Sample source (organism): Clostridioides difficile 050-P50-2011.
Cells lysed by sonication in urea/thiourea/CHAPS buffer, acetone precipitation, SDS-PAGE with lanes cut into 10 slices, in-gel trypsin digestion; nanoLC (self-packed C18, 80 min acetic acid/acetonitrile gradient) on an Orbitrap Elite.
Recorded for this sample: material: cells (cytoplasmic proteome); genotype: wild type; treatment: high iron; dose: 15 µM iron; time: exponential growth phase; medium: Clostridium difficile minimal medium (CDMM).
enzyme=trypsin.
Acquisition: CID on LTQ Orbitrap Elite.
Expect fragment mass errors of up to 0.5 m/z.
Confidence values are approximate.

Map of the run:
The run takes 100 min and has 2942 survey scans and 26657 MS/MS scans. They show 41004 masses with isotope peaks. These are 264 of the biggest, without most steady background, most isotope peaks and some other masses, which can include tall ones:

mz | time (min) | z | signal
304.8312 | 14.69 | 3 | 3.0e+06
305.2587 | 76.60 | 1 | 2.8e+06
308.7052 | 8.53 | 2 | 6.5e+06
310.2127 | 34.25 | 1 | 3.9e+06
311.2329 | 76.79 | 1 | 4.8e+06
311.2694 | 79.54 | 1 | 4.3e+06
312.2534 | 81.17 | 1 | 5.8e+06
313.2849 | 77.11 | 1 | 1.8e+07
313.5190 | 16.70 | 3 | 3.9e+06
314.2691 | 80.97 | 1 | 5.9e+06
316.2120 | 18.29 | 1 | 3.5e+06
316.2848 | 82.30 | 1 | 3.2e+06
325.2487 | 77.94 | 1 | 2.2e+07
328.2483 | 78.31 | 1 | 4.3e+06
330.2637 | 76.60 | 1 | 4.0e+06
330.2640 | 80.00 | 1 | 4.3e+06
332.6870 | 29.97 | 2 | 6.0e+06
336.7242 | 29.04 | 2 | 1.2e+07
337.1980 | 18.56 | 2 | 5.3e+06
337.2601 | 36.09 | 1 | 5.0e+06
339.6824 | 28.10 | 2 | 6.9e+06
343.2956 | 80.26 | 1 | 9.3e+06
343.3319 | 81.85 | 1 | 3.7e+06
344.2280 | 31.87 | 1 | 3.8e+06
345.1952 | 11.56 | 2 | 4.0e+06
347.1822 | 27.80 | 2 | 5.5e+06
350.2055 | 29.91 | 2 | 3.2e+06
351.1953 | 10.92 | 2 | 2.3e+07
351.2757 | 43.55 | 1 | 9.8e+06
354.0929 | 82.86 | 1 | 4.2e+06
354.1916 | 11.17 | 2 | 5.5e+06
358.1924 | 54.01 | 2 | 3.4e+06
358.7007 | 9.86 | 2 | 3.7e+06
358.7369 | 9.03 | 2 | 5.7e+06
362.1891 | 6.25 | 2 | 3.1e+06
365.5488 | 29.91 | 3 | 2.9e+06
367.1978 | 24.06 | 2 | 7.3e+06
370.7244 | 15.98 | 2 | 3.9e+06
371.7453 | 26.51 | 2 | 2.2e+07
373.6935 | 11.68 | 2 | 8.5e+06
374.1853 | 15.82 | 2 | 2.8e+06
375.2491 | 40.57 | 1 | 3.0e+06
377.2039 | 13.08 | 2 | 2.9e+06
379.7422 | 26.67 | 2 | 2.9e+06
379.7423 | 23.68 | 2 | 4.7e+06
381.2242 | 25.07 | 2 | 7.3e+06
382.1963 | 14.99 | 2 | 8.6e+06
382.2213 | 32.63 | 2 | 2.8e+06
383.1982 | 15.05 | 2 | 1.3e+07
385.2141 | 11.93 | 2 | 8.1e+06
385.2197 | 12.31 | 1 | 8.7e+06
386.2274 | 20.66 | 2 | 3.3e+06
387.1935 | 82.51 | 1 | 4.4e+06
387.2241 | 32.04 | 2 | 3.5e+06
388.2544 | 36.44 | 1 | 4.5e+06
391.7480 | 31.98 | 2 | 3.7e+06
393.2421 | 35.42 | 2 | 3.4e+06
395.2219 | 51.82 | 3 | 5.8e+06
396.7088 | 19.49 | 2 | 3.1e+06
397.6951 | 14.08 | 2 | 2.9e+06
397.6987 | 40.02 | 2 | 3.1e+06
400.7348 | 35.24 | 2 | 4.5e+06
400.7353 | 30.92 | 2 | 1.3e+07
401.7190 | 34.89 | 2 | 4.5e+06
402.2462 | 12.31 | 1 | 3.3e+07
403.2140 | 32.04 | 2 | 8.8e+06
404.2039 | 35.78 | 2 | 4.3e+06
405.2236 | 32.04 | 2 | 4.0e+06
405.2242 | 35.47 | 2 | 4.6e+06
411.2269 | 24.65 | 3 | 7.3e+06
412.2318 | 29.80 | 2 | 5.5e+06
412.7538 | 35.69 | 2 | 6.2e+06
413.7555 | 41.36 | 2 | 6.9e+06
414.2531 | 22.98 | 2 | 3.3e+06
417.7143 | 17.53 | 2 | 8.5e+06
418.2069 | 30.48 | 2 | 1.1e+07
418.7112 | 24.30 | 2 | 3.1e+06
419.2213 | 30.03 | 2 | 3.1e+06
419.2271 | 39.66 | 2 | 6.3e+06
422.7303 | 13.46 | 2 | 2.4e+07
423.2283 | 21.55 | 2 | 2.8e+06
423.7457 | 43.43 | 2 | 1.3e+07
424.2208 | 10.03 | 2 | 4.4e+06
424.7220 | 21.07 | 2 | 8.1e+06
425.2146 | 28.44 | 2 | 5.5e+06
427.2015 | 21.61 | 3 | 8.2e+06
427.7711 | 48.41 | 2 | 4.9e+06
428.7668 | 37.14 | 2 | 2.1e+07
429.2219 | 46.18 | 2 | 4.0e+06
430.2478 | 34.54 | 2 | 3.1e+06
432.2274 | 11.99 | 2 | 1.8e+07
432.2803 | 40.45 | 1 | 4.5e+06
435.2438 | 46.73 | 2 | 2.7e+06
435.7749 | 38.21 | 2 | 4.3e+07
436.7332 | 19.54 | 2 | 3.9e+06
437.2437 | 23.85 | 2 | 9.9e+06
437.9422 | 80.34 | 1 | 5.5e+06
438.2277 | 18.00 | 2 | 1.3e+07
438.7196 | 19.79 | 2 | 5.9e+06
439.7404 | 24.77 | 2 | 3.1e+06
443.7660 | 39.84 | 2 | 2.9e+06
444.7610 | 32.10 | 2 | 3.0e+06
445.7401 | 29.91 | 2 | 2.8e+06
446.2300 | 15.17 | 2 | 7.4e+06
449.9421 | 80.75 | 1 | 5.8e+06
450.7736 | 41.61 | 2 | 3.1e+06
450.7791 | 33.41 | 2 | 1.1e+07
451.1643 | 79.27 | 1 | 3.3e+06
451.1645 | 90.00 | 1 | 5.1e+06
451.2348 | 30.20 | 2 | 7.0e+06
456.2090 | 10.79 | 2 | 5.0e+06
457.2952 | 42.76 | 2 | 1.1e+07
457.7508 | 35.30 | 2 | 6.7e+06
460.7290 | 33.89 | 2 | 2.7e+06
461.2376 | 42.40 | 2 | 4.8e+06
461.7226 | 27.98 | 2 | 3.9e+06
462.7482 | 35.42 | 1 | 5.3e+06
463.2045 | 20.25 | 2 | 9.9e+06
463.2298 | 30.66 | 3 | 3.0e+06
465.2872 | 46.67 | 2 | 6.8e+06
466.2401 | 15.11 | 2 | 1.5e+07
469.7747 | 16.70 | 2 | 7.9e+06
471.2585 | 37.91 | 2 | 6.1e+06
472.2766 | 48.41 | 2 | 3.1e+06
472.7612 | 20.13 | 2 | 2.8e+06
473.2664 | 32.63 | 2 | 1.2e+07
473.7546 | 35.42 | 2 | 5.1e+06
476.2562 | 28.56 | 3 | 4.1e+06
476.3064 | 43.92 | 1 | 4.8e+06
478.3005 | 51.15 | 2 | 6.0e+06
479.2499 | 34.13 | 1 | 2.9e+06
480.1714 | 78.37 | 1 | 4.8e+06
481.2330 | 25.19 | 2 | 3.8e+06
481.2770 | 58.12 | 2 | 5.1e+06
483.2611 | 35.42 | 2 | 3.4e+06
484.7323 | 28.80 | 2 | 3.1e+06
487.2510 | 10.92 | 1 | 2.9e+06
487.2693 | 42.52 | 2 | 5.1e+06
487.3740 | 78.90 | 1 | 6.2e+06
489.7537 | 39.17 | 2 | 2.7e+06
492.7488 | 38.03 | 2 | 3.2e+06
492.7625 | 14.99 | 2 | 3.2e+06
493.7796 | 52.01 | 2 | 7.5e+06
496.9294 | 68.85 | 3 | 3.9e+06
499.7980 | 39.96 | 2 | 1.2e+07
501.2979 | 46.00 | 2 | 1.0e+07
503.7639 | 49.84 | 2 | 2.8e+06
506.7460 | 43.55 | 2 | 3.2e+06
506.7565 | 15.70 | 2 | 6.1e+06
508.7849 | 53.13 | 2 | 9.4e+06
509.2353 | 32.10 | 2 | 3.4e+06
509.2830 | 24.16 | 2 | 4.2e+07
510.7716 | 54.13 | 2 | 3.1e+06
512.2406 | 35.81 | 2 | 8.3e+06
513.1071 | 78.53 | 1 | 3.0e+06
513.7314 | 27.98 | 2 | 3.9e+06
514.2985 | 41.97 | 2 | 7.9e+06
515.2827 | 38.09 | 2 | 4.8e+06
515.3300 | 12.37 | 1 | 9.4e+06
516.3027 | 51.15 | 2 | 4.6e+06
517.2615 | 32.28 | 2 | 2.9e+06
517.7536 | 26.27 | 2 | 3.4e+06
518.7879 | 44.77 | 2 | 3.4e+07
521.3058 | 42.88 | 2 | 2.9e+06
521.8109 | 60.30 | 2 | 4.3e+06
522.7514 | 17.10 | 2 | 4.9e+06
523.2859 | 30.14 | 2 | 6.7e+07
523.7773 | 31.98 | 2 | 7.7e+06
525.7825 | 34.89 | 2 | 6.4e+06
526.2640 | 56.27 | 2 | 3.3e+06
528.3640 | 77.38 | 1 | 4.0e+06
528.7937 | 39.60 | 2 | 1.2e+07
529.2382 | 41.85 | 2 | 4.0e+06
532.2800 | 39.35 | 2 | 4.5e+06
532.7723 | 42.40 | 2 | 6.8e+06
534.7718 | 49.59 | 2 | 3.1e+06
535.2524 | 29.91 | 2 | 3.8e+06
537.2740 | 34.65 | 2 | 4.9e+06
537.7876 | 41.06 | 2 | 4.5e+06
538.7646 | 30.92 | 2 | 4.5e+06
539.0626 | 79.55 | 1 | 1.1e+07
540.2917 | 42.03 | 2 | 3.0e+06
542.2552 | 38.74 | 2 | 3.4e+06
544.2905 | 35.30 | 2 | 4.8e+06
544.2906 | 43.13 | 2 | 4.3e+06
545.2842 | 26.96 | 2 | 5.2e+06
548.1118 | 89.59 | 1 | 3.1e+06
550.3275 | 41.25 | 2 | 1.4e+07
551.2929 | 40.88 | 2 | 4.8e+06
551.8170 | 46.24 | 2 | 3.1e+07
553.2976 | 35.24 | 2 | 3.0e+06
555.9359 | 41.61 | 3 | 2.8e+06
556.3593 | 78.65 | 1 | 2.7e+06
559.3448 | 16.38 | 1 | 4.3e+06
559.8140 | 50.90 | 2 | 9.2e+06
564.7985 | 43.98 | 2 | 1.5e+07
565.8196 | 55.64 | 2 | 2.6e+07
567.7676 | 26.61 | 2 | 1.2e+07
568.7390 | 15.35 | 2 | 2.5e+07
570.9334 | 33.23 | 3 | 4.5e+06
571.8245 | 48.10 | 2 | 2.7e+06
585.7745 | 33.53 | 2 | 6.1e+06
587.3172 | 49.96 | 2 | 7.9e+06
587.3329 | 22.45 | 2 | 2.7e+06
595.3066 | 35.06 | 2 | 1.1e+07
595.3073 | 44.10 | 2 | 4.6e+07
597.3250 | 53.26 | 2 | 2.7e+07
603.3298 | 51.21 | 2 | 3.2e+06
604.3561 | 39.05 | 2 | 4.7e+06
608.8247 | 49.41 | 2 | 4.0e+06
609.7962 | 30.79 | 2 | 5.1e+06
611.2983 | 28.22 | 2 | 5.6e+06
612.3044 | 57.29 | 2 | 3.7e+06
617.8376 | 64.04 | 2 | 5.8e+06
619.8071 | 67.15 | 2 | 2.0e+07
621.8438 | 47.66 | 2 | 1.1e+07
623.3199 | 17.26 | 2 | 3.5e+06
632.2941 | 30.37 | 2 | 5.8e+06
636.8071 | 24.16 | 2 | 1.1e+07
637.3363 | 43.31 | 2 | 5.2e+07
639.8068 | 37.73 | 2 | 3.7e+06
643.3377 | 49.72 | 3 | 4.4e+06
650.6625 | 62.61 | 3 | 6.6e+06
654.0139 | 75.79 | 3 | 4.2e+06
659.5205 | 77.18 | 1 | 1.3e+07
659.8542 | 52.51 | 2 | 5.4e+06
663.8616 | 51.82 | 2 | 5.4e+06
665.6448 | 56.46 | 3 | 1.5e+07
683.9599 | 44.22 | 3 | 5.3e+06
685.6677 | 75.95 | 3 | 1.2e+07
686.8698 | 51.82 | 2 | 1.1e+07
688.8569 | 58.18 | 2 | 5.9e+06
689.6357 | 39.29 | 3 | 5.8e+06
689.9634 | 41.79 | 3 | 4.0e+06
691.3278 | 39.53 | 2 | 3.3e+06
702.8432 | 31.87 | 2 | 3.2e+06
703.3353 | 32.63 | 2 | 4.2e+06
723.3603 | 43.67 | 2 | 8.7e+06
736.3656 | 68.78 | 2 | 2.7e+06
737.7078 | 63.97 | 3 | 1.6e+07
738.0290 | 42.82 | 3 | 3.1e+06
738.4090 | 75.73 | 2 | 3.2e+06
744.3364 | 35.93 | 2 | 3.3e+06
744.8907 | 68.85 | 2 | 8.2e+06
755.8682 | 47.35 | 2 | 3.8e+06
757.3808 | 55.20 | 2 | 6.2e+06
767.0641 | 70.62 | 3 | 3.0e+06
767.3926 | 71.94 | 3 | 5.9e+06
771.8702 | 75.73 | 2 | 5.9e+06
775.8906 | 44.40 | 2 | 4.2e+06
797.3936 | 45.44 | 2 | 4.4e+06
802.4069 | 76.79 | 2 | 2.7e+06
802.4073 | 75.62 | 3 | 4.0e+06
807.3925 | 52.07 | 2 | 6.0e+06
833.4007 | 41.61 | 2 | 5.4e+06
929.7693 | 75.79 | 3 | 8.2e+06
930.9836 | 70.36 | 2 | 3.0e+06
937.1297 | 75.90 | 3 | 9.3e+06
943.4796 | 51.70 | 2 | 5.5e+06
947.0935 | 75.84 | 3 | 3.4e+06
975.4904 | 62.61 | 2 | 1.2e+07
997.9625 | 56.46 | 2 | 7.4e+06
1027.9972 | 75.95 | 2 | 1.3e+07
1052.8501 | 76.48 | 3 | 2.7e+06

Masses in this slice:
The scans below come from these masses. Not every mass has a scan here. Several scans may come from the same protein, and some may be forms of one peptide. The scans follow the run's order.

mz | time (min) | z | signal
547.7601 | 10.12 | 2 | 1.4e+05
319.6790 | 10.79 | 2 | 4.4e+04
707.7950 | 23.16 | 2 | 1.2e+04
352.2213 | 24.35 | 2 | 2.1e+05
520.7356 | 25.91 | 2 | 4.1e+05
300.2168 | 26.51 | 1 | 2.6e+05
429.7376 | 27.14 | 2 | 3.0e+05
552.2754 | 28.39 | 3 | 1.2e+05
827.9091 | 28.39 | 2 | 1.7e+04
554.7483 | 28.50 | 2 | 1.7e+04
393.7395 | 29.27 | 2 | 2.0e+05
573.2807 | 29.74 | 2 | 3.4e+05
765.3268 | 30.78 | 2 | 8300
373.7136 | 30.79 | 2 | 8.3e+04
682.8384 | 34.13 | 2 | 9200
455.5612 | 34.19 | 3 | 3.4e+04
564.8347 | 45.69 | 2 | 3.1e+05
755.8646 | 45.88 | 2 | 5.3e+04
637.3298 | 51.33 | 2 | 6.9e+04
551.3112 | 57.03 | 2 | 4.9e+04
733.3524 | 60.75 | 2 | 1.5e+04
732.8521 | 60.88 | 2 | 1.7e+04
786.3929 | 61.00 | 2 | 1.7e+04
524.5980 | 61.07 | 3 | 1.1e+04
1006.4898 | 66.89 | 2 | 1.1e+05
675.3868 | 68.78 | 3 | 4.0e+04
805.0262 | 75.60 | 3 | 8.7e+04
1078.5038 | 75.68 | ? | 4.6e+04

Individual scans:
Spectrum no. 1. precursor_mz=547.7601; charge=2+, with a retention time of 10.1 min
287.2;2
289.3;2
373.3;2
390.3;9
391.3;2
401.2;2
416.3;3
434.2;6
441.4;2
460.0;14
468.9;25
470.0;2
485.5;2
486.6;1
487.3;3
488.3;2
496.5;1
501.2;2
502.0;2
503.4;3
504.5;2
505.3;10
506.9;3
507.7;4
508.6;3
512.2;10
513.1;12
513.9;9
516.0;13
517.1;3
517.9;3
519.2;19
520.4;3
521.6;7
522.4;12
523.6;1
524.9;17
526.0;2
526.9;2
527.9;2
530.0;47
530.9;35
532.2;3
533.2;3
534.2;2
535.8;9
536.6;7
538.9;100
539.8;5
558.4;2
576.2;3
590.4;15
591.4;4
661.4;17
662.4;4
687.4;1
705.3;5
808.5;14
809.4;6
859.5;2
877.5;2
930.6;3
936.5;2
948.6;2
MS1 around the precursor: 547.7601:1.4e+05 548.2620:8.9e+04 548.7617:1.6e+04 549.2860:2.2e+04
Peak labels: 390.3 [y4] | 519.2 [y5] | 590.4 [y6] | 661.4 [y7] | 808.5 [y8] | 936.5 [y9] | 468.9 [y9++] | 512.2 [y10++] | 434.2 [b4] | 505.3 [b5] | 576.2 [b6] | 705.3 [b7] | 877.5 [b9] | 948.6 [b10] | 460.0 [y9-H2O++] | 416.3 [b4-H2O] | 487.3 [b5-H2O] | 930.6 [b10-H2O] | 538.9 [precursor-H2O++] | 391.3 [y4 M+1] | 520.4 [y5 M+1] | 591.4 [y6 M+1] | 662.4 [y7 M+1] | 809.4 [y8 M+1]
Ranked matches:
#1 ASQM[Oxidation]AAETAAK, confident
Source protein: Small ribosomal subunit protein uS11 (rpsK, Q18CI7)

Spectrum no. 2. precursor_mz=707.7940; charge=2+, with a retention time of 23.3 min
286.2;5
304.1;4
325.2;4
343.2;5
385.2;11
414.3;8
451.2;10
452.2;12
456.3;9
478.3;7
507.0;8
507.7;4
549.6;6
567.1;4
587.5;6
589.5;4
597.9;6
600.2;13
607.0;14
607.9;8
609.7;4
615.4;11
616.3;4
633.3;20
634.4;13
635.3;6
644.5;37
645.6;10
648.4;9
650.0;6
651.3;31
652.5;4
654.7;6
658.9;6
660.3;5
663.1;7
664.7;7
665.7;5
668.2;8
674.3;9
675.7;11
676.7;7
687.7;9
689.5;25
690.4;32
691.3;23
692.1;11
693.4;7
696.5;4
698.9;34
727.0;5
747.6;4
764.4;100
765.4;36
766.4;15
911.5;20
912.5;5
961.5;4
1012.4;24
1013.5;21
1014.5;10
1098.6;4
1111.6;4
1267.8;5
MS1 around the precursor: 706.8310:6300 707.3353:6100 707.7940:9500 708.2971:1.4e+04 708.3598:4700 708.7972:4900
Peak labels: 451.2 [y3] | 764.4 [y6] | 911.5 [y7] | 456.3 [y7++] | 1012.4 [y8] | 507.0 [y8++] | 1111.6 [y9] | 607.0 [y10++] | 651.3 [b6] | 286.2 [b3-H2O] | 385.2 [b4-H2O] | 633.3 [b6-H2O] | 698.9 [precursor-H2O++] | 652.5 [b6 M+1] | 765.4 [y6 M+1] | 912.5 [y7 M+1]
Ranked matches:
#1 SDTVTM[Oxidation]PTDEM[Oxidation]R, fairly confident
Source protein: Low specificity L-threonine aldolase (ltaE, A0AAX3GYF5)

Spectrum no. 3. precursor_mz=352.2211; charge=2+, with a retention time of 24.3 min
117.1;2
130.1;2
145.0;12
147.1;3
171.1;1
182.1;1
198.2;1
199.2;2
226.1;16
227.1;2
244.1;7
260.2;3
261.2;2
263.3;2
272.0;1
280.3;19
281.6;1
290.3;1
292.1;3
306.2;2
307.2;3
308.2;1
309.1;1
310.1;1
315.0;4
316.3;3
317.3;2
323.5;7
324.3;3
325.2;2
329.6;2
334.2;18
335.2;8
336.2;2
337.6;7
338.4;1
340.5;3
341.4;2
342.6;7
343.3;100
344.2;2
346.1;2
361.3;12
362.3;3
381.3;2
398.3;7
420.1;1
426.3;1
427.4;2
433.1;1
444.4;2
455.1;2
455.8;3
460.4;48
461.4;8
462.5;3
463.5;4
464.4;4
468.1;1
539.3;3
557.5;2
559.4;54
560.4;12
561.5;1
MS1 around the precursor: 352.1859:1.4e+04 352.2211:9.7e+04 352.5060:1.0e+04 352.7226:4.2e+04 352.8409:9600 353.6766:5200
Peak labels: 147.1 [y1] | 260.2 [y2] | 361.3 [y3] | 460.4 [y4] | 559.4 [y5] | 280.3 [y5++] | 145.0 [b2] | 244.1 [b3] | 226.1 [b3-H2O] | 539.3 [b6-H2O] | 117.1 [a2] | 343.3 [precursor-H2O++] | 362.3 [y3 M+1] | 461.4 [y4 M+1] | 560.4 [y5 M+1]
Ranked matches:
#1 GSVVTIK, confident
Source protein: Large ribosomal subunit protein uL3 (rplC, Q18CG0)

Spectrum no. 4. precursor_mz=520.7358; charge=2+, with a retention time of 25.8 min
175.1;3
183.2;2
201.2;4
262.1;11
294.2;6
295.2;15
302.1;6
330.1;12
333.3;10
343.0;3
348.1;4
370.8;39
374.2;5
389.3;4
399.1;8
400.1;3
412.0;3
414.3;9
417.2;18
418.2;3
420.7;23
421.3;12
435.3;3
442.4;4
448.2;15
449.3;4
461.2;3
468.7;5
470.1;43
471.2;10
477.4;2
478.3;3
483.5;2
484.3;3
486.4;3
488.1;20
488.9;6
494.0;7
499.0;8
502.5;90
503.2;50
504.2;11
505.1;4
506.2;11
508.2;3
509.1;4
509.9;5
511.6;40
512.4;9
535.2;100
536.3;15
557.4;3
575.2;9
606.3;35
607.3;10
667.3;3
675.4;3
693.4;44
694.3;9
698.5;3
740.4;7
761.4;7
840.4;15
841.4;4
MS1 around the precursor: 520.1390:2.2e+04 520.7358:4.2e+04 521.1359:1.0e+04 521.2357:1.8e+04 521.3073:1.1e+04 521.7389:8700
Peak labels: 175.1 [y1] | 262.1 [y2] | 333.3 [y3] | 448.2 [y4] | 535.2 [y5] | 606.3 [y6] | 693.4 [y7] | 840.4 [y8] | 420.7 [y8++] | 201.2 [b2] | 348.1 [b3] | 506.2 [b5] | 183.2 [b2-H2O] | 330.1 [b3-H2O] | 417.2 [b4-H2O] | 575.2 [b6-H2O] | 761.4 [b8-H2O] | 511.6 [precursor-H2O++] | 449.3 [y4 M+1] | 536.3 [y5 M+1] | 607.3 [y6 M+1] | 694.3 [y7 M+1] | 841.4 [y8 M+1]
Ranked matches:
#1 EAFSASDASR, confident
Source protein: Na+/H+ antiporter NhaC family protein (KRQ00_001146, A0A9P4D924)

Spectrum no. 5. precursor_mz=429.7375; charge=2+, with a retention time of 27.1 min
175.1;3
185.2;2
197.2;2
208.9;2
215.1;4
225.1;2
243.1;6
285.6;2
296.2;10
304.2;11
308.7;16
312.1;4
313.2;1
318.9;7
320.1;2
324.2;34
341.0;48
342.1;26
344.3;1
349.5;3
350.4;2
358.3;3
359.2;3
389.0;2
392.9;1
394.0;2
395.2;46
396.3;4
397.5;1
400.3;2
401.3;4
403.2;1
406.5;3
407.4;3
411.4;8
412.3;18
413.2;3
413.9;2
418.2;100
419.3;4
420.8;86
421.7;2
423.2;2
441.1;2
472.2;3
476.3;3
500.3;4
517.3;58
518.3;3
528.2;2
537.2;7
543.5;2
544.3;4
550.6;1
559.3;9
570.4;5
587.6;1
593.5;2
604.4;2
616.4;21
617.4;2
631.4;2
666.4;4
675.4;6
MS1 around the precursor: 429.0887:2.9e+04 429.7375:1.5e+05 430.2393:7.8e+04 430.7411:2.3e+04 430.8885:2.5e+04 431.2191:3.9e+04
Peak labels: 175.1 [y1] | 304.2 [y2] | 418.2 [y3] | 517.3 [y4] | 616.4 [y5] | 308.7 [y5++] | 243.1 [b2] | 225.1 [b2-H2O] | 324.2 [b3-H2O] | 537.2 [b5-H2O] | 666.4 [b6-H2O] | 215.1 [a2] | 420.8 [precursor-H2O++] | 419.3 [y3 M+1] | 518.3 [y4 M+1] | 617.4 [y5 M+1]
Ranked matches:
#1 ELVVNER, fairly confident
Source protein: Arsenical pump membrane protein (ybiR, A0A381I9G2)

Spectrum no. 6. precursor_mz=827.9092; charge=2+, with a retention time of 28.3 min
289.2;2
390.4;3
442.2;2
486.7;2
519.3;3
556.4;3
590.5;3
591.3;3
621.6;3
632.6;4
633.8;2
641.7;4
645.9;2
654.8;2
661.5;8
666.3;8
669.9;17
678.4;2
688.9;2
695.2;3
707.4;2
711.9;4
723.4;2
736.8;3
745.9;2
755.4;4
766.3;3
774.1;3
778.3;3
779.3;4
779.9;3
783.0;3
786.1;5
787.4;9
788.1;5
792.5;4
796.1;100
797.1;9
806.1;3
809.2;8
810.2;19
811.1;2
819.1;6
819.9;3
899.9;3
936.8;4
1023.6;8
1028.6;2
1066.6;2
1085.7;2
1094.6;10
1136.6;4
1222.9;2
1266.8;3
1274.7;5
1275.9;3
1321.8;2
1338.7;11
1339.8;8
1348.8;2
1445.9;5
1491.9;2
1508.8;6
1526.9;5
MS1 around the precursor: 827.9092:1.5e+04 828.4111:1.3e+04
Against scan 1, the neutral mass is about 560.30 Da heavier. Shared peaks include that scan's y4, y5, y6 and y7. Moved by the same mass: scan 1's b6 to 1136.6 (b11 here).
Peak labels: 390.4 [y4] | 519.3 [y5] | 590.5 [y6] | 661.5 [y7] | 1023.6 [y10] | 1094.6 [y11] | 621.6 [y12++] | 1338.7 [y13] | 669.9 [y13++] | 1526.9 [y15] | 632.6 [b6] | 1136.6 [b11] | 1321.8 [y13-NH3] | 1348.8 [b13-H2O] | 1491.9 [b15-NH3] | 819.1 [precursor-H2O++] | 1339.8 [y13 M+1]
Ranked matches:
#1 KSTPFASQM[Oxidation]AAETAAK, confident
Source protein: Small ribosomal subunit protein uS11 (rpsK, Q18CI7)

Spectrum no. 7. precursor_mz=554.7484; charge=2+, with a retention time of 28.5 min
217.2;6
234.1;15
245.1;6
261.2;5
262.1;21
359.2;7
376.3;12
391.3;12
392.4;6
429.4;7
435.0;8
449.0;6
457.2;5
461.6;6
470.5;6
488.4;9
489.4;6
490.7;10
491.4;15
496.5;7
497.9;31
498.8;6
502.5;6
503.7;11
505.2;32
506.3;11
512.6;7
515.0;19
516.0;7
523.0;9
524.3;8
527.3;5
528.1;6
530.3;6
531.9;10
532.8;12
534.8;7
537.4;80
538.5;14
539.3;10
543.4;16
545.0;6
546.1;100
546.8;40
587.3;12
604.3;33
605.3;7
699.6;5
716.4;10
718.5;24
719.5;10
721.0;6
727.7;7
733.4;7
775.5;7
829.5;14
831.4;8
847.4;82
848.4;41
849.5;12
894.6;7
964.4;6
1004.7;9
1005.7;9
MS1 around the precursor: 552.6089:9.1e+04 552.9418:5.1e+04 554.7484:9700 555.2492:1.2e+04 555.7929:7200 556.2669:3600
Peak labels: 261.2 [y2] | 376.3 [y3] | 604.3 [y5] | 718.5 [y6] | 847.4 [y7] | 497.9 [y8++] | 262.1 [b2] | 391.3 [b3] | 733.4 [b6] | 359.2 [y3-NH3] | 245.1 [b2-NH3] | 716.4 [b6-NH3] | 831.4 [b7-NH3] | 234.1 [a2] | 505.2 [y4 or b4] | 587.3 [b5-NH3 or y5-NH3] | 546.1 [precursor-H2O++] | 605.3 [y5 M+1] | 719.5 [y6 M+1]
Ranked matches:
#1 NFENVEDNK, confident
Source protein: PTS system lactose/cellobiose-family transporter subunit IIC (gmuC_2, A0AAX3GZP0)

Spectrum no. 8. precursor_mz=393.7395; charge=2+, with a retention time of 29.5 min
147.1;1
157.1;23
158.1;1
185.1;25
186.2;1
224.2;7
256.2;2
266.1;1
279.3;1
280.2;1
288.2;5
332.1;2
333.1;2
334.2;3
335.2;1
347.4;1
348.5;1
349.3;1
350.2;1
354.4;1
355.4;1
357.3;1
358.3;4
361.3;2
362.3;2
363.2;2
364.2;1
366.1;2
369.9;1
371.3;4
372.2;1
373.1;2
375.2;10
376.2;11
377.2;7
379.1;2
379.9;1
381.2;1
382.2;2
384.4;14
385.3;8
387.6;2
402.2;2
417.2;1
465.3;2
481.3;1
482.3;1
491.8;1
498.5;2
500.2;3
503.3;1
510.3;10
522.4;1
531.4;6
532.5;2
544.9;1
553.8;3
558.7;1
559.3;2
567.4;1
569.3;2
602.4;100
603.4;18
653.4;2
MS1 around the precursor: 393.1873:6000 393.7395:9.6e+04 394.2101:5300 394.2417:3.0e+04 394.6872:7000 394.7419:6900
Peak labels: 531.4 [y5] | 602.4 [y6] | 358.3 [y7++] | 185.1 [b2] | 256.2 [b3] | 569.3 [b6] | 157.1 [a2] | 532.5 [y5 M+1] | 603.4 [y6 M+1]
Ranked matches:
#1 AIAEALAK, confident
Source protein: Na+/H+ antiporter NhaC family protein (KRQ00_001146, A0A9P4D924)

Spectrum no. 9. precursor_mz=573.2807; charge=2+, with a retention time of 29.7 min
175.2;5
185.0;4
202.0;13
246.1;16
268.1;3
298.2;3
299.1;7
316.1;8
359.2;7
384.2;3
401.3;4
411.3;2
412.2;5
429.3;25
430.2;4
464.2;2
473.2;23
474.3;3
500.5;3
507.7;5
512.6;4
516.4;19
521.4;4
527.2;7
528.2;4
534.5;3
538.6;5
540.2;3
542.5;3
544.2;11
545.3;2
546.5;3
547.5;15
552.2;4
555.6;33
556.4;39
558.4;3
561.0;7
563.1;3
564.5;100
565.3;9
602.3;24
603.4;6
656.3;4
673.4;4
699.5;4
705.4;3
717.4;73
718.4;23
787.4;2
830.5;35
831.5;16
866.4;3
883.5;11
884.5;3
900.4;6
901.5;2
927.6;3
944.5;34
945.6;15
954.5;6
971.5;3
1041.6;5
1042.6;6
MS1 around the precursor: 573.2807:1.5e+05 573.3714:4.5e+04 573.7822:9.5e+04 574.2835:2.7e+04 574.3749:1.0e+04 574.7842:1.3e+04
Peak labels: 175.2 [y1] | 246.1 [y2] | 359.2 [y3] | 602.3 [y5] | 717.4 [y6] | 830.5 [y7] | 944.5 [y8] | 516.4 [y9++] | 202.0 [b2] | 316.1 [b3] | 429.3 [b4] | 544.2 [b5] | 673.4 [b6] | 787.4 [b7] | 900.4 [b8] | 971.5 [b9] | 185.0 [b2-NH3] | 298.2 [b3-H2O] | 299.1 [b3-NH3] | 411.3 [b4-H2O] | 412.2 [b4-NH3] | 527.2 [b5-NH3] | 656.3 [b6-NH3] | 883.5 [b8-NH3] | 401.3 [a4] | 473.2 [y4 or y8++] | 564.5 [precursor-H2O++] | 565.3 [precursor-NH3++] | 430.2 [b4 M+1] | 545.3 [b5 M+1] | 603.4 [y5 M+1] | 718.4 [y6 M+1] | 831.5 [y7 M+1] | 884.5 [b8-NH3 M+1] | 901.5 [b8 M+1] | 945.6 [y8 M+1]
Ranked matches:
#1 NSNLDENIAR, confident
Source protein: C GCAxxG C C family protein subfamily (SAMEA1402366_00245, A0AB74QZ99)

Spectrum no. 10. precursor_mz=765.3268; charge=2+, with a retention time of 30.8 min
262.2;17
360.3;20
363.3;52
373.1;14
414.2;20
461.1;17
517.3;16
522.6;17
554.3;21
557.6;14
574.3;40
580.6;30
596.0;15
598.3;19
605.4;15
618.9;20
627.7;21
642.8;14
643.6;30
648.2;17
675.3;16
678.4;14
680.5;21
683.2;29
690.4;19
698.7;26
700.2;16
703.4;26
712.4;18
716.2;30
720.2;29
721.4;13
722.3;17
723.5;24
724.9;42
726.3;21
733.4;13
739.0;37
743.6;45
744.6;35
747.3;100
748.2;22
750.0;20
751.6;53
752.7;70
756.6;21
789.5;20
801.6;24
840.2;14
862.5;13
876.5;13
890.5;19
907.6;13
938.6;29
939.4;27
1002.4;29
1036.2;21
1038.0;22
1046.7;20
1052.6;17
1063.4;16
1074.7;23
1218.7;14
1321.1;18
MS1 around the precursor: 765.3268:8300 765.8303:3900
Peak labels: 262.2 [y2] | 363.3 [y3] | 605.4 [y5] | 752.7 [y6] | 938.6 [y8] | 1052.6 [y9] | 627.7 [y11++] | 574.3 [b5-H2O] | 907.6 [b8-H2O] | 461.1 [b4-NH3 or y8-H2O++] | 756.6 [precursor-H2O++]
Ranked matches:
#1 EM[Oxidation]SNNSVM[Oxidation]EITDK, confident
Source protein: Transcription termination factor Rho (rho, A0A9P4D9X7)

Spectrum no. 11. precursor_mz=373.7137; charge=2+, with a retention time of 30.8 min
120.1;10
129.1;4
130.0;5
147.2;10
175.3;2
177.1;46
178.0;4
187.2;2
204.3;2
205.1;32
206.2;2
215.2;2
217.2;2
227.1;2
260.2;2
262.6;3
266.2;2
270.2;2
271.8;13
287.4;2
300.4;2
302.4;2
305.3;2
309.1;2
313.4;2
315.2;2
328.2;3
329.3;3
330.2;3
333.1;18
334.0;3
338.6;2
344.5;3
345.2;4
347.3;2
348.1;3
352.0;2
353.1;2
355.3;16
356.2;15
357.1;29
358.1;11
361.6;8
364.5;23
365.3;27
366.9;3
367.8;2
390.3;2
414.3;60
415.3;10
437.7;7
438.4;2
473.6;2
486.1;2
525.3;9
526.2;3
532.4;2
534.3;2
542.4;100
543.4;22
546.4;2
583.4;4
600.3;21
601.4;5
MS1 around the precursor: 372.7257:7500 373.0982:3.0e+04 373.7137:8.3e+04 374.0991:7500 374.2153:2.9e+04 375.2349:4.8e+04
Peak labels: 147.2 [y1] | 357.1 [y3] | 414.3 [y4] | 542.4 [y5] | 271.8 [y5++] | 345.2 [y6++] | 205.1 [b2] | 333.1 [b3] | 390.3 [b4] | 600.3 [b6] | 129.1 [y1-H2O] | 130.0 [y1-NH3] | 525.3 [y5-NH3] | 177.1 [a2] | 364.5 [precursor-H2O++] | 120.1 [imm F] | 415.3 [y4 M+1] | 526.2 [y5-NH3 M+1] | 543.4 [y5 M+1] | 601.4 [b6 M+1]
Ranked matches:
#1 GFQGPIK, fairly confident
Source protein: Large ribosomal subunit protein uL3 (rplC, Q18CG0)

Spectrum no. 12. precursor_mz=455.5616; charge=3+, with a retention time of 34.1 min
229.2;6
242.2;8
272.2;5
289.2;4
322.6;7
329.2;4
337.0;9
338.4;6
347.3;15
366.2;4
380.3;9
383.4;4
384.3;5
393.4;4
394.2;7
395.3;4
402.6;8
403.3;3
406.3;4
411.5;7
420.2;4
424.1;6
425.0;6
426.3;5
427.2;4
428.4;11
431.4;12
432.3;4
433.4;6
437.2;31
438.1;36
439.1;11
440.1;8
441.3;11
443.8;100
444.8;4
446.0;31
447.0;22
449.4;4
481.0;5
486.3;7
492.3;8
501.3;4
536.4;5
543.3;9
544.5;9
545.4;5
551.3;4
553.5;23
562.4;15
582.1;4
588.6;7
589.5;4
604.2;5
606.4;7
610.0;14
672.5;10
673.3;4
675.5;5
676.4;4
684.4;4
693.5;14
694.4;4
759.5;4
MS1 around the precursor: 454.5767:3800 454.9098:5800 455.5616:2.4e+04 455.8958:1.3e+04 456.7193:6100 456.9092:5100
Peak labels: 492.3 [y4] | 606.4 [y5] | 693.5 [y6] | 347.3 [y6++] | 562.4 [y10++] | 242.2 [b2] | 486.3 [b4] | 543.3 [b5] | 672.5 [b6] | 337.0 [b6++] | 759.5 [b7] | 380.3 [b7++] | 437.2 [b8++] | 431.4 [y8-H2O++] | 553.5 [y10-H2O++] | 428.4 [b8-H2O++] | 610.0 [b11++ or y11-H2O++] | 673.3 [b6 M+1] | 694.4 [y6 M+1]
Ranked matches:
#1 KLPFGESNSEEK, confident
Source protein: Protein kinase (KRM00_003760, A0AAN6A7I7)

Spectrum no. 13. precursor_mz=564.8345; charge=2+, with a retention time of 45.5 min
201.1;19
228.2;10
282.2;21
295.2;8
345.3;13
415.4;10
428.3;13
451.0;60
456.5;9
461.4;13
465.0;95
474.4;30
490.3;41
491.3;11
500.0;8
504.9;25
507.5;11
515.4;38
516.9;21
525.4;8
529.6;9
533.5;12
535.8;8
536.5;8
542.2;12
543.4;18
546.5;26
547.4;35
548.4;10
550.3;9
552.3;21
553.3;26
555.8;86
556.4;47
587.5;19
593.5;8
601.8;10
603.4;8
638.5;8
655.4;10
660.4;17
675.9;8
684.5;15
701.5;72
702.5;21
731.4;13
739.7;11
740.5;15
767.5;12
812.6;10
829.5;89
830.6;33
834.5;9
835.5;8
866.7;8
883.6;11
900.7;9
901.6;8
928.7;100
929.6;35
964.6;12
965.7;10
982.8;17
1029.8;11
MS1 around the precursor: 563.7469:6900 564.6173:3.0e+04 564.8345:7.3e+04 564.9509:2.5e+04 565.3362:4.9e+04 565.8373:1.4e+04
Peak labels: 345.3 [y3] | 474.4 [y4] | 587.5 [y5] | 701.5 [y6] | 829.5 [y7] | 415.4 [y7++] | 928.7 [y8] | 465.0 [y8++] | 1029.8 [y9] | 515.4 [y9++] | 201.1 [b2] | 428.3 [b4] | 542.2 [b5] | 655.4 [b6] | 883.6 [b8] | 982.8 [b9] | 228.2 [y2-H2O] | 684.5 [y6-NH3] | 812.6 [y7-NH3] | 282.2 [b3-H2O] | 525.4 [b5-NH3] | 638.5 [b6-NH3] | 767.5 [b7-NH3] | 964.6 [b9-H2O] | 555.8 [precursor-H2O++] | 702.5 [y6 M+1] | 830.6 [y7 M+1] | 929.6 [y8 M+1]
Ranked matches:
#1 VTVQNLEVVK, confident
Source protein: Large ribosomal subunit protein uL3 (rplC, Q18CG0)

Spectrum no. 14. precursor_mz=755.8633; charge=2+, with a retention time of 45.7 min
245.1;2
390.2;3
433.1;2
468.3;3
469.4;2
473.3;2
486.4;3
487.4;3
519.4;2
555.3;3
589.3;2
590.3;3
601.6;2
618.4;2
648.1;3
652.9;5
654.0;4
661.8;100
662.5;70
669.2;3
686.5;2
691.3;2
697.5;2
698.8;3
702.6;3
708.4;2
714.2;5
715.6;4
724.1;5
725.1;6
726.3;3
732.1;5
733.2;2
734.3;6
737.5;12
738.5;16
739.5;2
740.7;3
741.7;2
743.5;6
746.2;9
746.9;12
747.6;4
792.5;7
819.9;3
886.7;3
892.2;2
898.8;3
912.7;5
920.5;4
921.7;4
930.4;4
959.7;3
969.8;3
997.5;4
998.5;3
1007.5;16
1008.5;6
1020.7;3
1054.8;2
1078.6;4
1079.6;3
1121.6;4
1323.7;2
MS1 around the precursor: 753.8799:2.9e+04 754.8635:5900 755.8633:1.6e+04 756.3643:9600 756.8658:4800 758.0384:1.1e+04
Against scan 6, the neutral mass is about 144.09 Da lighter. Shared peaks include that scan's y4, y5 and y6.
Peak labels: 390.2 [y4] | 519.4 [y5] | 590.3 [y6] | 792.5 [y8] | 920.5 [y9] | 1007.5 [y10] | 1078.6 [y11] | 661.8 [y13++] | 1121.6 [b11] | 486.4 [b5-H2O] | 746.9 [precursor-H2O++] | 1008.5 [y10 M+1] | 1079.6 [y11 M+1]
Ranked matches:
#1 STPFASQMAAETAAK, confident
Source protein: Small ribosomal subunit protein uS11 (rpsK, Q18CI7)

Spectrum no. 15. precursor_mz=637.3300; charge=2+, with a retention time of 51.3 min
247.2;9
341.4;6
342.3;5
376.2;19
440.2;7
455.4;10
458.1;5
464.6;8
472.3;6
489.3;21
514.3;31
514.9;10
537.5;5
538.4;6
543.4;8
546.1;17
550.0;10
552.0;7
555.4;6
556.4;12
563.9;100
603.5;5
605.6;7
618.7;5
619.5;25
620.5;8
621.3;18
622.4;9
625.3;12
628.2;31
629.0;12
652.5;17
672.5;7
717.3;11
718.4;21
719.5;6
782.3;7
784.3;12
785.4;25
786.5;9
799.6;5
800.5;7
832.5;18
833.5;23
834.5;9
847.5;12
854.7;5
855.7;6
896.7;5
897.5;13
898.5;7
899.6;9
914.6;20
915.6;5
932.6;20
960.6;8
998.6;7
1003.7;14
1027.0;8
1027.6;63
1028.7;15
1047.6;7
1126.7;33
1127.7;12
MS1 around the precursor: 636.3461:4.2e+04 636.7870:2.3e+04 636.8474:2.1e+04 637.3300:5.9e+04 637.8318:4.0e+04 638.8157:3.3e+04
Peak labels: 247.2 [y2] | 489.3 [y4] | 472.3 [b4] | 543.4 [b5] | 672.5 [b6] | 785.4 [b7] | 914.6 [b8] | 1027.6 [b9] | 514.3 [b9++] | 1126.7 [b10] | 563.9 [b10++] | 455.4 [b4-NH3] | 897.5 [b8-NH3] | 628.2 [precursor-H2O++] | 786.5 [b7 M+1] | 898.5 [b8-NH3 M+1] | 915.6 [b8 M+1] | 1028.7 [b9 M+1]
Ranked matches:
#1 KVDEAEIELVE, confident
Source protein: Na+/H+ antiporter NhaC family protein (KRQ00_001146, A0A9P4D924)

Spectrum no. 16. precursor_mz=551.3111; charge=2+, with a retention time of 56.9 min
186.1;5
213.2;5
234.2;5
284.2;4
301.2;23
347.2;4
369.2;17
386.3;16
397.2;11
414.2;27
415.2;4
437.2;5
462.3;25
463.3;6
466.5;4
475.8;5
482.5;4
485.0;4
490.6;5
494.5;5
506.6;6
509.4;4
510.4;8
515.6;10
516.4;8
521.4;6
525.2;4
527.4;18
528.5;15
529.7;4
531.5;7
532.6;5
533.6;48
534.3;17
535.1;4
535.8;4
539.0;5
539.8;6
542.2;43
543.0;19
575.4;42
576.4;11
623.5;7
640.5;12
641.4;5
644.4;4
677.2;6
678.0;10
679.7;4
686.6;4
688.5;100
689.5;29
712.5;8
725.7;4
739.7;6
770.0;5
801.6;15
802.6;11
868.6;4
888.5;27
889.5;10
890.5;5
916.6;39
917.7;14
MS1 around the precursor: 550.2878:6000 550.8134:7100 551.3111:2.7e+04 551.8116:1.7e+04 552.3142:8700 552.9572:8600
Peak labels: 234.2 [y2] | 347.2 [y3] | 462.3 [y4] | 575.4 [y5] | 688.5 [y6] | 801.6 [y7] | 916.6 [y8] | 186.1 [b2] | 301.2 [b3] | 414.2 [b4] | 527.4 [b5] | 640.5 [b6] | 868.6 [b8] | 284.2 [b3-NH3] | 397.2 [b4-NH3] | 510.4 [b5-NH3] | 623.5 [b6-NH3] | 386.3 [a4] | 542.2 [precursor-H2O++] | 415.2 [b4 M+1] | 463.3 [y4 M+1] | 576.4 [y5 M+1] | 641.4 [b6 M+1] | 689.5 [y6 M+1] | 917.7 [y8 M+1]
Ranked matches:
#1 ANDIIIDLSK, confident
Source protein: Protein kinase (KRM00_003760, A0AAN6A7I7)

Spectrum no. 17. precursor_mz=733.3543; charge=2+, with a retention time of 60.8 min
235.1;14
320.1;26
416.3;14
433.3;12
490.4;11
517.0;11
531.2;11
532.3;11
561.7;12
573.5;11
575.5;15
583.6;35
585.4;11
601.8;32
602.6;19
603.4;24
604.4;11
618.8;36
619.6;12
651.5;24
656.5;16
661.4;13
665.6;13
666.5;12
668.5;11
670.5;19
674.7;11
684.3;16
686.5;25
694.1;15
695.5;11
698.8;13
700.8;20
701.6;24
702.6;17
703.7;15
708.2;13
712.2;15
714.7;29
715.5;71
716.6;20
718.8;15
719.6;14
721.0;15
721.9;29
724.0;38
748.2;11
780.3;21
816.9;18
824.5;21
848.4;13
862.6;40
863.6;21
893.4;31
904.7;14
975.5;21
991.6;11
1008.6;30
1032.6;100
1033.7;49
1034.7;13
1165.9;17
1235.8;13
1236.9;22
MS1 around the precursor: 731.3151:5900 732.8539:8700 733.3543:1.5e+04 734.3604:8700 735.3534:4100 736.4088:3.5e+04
Peak labels: 862.6 [y7] | 1032.6 [y9] | 517.0 [y9++] | 573.5 [y10++] | 601.8 [y11++] | 320.1 [b3] | 433.3 [b4] | 603.4 [b6] | 585.4 [b6-H2O] | 235.1 [a2] | 490.4 [y4 or b5] | 975.5 [y8 or b9] | 724.0 [precursor-H2O++] | 604.4 [b6 M+1] | 863.6 [y7 M+1] | 1033.7 [y9 M+1]
Ranked matches:
#1 DFGIGINEEDISR as its M+1 isotope, confident
Source protein: histidine kinase (graS_2, A0AAX3GXU6)

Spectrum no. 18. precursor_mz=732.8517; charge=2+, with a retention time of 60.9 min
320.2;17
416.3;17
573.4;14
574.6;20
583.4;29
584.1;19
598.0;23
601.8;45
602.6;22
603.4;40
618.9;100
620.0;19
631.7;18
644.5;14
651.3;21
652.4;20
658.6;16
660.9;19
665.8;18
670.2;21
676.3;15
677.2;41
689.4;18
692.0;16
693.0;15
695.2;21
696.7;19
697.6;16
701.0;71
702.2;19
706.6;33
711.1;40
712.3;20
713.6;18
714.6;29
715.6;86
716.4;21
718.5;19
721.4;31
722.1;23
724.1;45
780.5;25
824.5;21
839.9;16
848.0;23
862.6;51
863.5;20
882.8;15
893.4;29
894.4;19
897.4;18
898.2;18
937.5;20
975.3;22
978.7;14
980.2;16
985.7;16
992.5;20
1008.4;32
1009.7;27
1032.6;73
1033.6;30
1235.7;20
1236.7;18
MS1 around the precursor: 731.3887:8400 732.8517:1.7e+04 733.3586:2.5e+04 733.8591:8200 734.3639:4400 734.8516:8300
Peak labels: 862.6 [y7] | 1032.6 [y9] | 573.4 [y10++] | 601.8 [y11++] | 320.2 [b3] | 603.4 [b6] | 975.3 [b9 or y8] | 724.1 [precursor-H2O++] | 863.5 [y7 M+1] | 1033.6 [y9 M+1]
Ranked matches:
#1 DFGIGINEEDISR, confident
Source protein: histidine kinase (graS_2, A0AAX3GXU6)

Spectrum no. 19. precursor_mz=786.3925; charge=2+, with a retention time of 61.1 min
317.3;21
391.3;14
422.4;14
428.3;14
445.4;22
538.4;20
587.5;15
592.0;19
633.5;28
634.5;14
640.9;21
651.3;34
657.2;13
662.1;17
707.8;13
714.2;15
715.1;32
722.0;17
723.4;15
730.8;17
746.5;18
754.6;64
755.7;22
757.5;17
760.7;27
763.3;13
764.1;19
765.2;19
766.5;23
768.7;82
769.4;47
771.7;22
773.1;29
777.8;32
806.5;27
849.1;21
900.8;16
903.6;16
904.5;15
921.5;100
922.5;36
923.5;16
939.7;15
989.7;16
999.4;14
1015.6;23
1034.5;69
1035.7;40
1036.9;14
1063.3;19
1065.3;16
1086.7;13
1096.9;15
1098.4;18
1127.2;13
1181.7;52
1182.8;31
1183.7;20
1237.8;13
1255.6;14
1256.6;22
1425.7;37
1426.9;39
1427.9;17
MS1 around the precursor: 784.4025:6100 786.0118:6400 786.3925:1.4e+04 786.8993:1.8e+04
Peak labels: 317.3 [y3] | 445.4 [y4] | 806.5 [y7] | 921.5 [y8] | 1034.5 [y9] | 1181.7 [y10] | 640.9 [y11++] | 391.3 [b4] | 538.4 [b5] | 651.3 [b6] | 766.5 [b7] | 1255.6 [b11] | 1425.7 [b13] | 428.3 [y4-NH3] | 633.5 [b6-H2O] | 777.8 [precursor-H2O++] | 634.5 [b6-H2O M+1] | 922.5 [y8 M+1] | 1035.7 [y9 M+1] | 1182.8 [y10 M+1]
Ranked matches:
#1 GSFVM[Oxidation]IDTM[Oxidation]IQGIK, confident
Source protein: DUF1385 domain-containing protein (BN1095_460017, A0A031WHU6)

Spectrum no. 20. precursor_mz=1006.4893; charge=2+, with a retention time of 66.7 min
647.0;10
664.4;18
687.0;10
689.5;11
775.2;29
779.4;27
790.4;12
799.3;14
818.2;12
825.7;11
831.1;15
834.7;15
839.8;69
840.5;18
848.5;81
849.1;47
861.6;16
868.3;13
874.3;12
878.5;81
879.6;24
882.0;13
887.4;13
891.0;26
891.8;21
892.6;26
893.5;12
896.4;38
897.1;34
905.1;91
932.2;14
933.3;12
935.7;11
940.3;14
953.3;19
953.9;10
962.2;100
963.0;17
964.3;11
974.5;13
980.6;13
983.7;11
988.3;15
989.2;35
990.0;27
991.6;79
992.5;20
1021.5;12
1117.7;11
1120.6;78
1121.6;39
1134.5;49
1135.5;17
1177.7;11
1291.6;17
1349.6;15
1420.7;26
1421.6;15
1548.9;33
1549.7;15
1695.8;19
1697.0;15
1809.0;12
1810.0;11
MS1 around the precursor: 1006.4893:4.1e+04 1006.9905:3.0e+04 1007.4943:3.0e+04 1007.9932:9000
Peak labels: no assignments
Ranked matches: no peptide assigned

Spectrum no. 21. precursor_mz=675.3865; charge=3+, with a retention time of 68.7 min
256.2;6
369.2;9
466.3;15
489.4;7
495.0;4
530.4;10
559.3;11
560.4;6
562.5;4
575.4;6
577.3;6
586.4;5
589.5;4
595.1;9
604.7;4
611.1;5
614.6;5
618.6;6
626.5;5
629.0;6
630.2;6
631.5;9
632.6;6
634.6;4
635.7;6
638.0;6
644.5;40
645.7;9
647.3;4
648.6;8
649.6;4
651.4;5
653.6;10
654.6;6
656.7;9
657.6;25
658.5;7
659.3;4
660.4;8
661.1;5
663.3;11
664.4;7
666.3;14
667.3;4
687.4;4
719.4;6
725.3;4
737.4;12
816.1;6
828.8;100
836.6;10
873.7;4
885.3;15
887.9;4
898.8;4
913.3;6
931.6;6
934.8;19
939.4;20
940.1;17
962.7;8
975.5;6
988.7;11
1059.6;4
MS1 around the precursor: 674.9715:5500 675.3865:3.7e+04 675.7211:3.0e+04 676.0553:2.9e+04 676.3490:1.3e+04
Peak labels: 489.4 [y4] | 687.4 [y6] | 931.6 [y8] | 988.7 [y9] | 1059.6 [y10] | 530.4 [y10++] | 595.1 [y11++] | 644.5 [y12++] | 828.8 [y16++] | 885.3 [y17++] | 934.8 [y18++] | 256.2 [b3] | 369.2 [b4] | 466.3 [b5] | 666.3 [b7] | 737.4 [b8] | 836.6 [b9] | 939.4 [b19++] | 648.6 [b7-H2O] | 660.4 [b14-H2O++] | 649.6 [b7-H2O M+1] | 667.3 [b7 M+1]
Ranked matches:
#1 GVVIPVTAVEAGPM[Oxidation]VVTQIK, confident
Source protein: Large ribosomal subunit protein uL3 (rplC, Q18CG0)

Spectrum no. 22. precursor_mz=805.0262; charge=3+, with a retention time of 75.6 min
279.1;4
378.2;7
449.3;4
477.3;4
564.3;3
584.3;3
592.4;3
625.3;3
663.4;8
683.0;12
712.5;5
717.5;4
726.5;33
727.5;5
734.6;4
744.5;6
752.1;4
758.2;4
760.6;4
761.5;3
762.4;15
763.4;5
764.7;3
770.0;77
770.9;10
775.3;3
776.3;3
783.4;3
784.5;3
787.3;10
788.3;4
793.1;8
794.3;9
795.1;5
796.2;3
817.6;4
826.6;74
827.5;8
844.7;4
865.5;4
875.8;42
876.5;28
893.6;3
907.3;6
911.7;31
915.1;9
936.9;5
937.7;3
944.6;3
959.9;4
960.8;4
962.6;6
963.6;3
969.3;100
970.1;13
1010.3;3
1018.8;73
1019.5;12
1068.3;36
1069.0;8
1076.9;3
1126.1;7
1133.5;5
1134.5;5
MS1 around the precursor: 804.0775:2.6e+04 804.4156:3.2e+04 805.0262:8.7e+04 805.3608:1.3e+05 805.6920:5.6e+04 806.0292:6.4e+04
Peak labels: 683.0 [y11++] | 726.5 [y12++] | 770.0 [y13++] | 826.6 [y14++] | 875.8 [y15++] | 911.7 [y16++] | 969.3 [y17++] | 1018.8 [y18++] | 1068.3 [y19++] | 279.1 [b2] | 378.2 [b3] | 477.3 [b4] | 592.4 [b5] | 663.4 [b6] | 762.4 [b7] | 962.6 [b9] | 944.6 [b9-H2O] | 564.3 [a5] | 763.4 [b7 M+1] | 963.6 [b9 M+1]
Ranked matches:
#1 YDVVDAVLSSDINDVSDM[Oxidation]HM[Oxidation]R, confident
Source protein: Glycine--tRNA ligase beta subunit (glyS, Q182B8)

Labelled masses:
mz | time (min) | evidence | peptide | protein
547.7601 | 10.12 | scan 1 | ASQM[Oxidation]AAETAAK | rpsK
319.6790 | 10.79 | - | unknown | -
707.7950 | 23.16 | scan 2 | SDTVTM[Oxidation]PTDEM[Oxidation]R | ltaE
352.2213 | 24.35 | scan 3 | GSVVTIK | rplC
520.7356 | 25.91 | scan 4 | EAFSASDASR | Na+/H+ antiporter NhaC family protein (A0A9P4D924)
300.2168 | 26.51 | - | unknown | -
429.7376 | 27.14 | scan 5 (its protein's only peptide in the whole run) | ELVVNER | ybiR (rests on one peptide)
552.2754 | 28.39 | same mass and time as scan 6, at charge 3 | KSTPFASQM[Oxidation]AAETAAK | rpsK
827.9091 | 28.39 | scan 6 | KSTPFASQM[Oxidation]AAETAAK | rpsK
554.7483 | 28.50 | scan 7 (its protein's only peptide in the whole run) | NFENVEDNK | PTS system lactose/cellobiose-family transporter subunit IIC (A0AAX3GZP0) (rests on one peptide)
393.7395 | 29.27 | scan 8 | AIAEALAK | Na+/H+ antiporter NhaC family protein (A0A9P4D924)
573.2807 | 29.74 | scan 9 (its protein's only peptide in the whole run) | NSNLDENIAR | C GCAxxG C C family protein subfamily (A0AB74QZ99) (rests on one peptide)
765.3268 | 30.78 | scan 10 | EM[Oxidation]SNNSVM[Oxidation]EITDK | rho
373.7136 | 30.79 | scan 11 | GFQGPIK | rplC
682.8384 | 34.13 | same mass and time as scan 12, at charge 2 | KLPFGESNSEEK | Protein kinase (A0AAN6A7I7)
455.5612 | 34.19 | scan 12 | KLPFGESNSEEK | Protein kinase (A0AAN6A7I7)
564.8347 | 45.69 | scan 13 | VTVQNLEVVK | rplC
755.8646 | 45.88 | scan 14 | STPFASQMAAETAAK | rpsK
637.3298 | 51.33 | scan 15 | KVDEAEIELVE | Na+/H+ antiporter NhaC family protein (A0A9P4D924)
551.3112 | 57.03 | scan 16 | ANDIIIDLSK | Protein kinase (A0AAN6A7I7)
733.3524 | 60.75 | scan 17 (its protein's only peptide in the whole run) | DFGIGINEEDISR as its M+1 isotope | histidine kinase (A0AAX3GXU6) (rests on one peptide)
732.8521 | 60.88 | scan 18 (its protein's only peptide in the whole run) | DFGIGINEEDISR | histidine kinase (A0AAX3GXU6) (rests on one peptide)
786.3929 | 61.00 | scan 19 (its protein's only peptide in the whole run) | GSFVM[Oxidation]IDTM[Oxidation]IQGIK | DUF1385 domain-containing protein (A0A031WHU6) (rests on one peptide)
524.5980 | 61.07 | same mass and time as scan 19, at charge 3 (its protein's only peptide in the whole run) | GSFVM[Oxidation]IDTM[Oxidation]IQGIK | DUF1385 domain-containing protein (A0A031WHU6) (rests on one peptide)
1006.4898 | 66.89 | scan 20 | unknown | -
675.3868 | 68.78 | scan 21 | GVVIPVTAVEAGPM[Oxidation]VVTQIK | rplC
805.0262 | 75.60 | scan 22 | YDVVDAVLSSDINDVSDM[Oxidation]HM[Oxidation]R | glyS
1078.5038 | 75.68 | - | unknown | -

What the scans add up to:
- Scans 1, 6 and 14: 3 peptides of Small ribosomal subunit protein uS11 (rpsK, Q18CI7). These scans cover residues 60-75 of its 132 residues.
- Scans 3, 11, 13 and 21: 4 peptides of Large ribosomal subunit protein uL3 (rplC, Q18CG0). These scans cover residues 19-38, 116-122, 168-177 and 196-202 of its 209 residues.
- Scans 4, 8 and 15: 3 peptides of Na+/H+ antiporter NhaC family protein (KRQ00_001146, A0A9P4D924). These scans cover residues 132-139, 348-357 and 566-576 of its 576 residues.
- Scans 12 and 16: 2 peptides of Protein kinase (KRM00_003760, A0AAN6A7I7). These scans cover residues 210-221 and 261-270 of its 331 residues.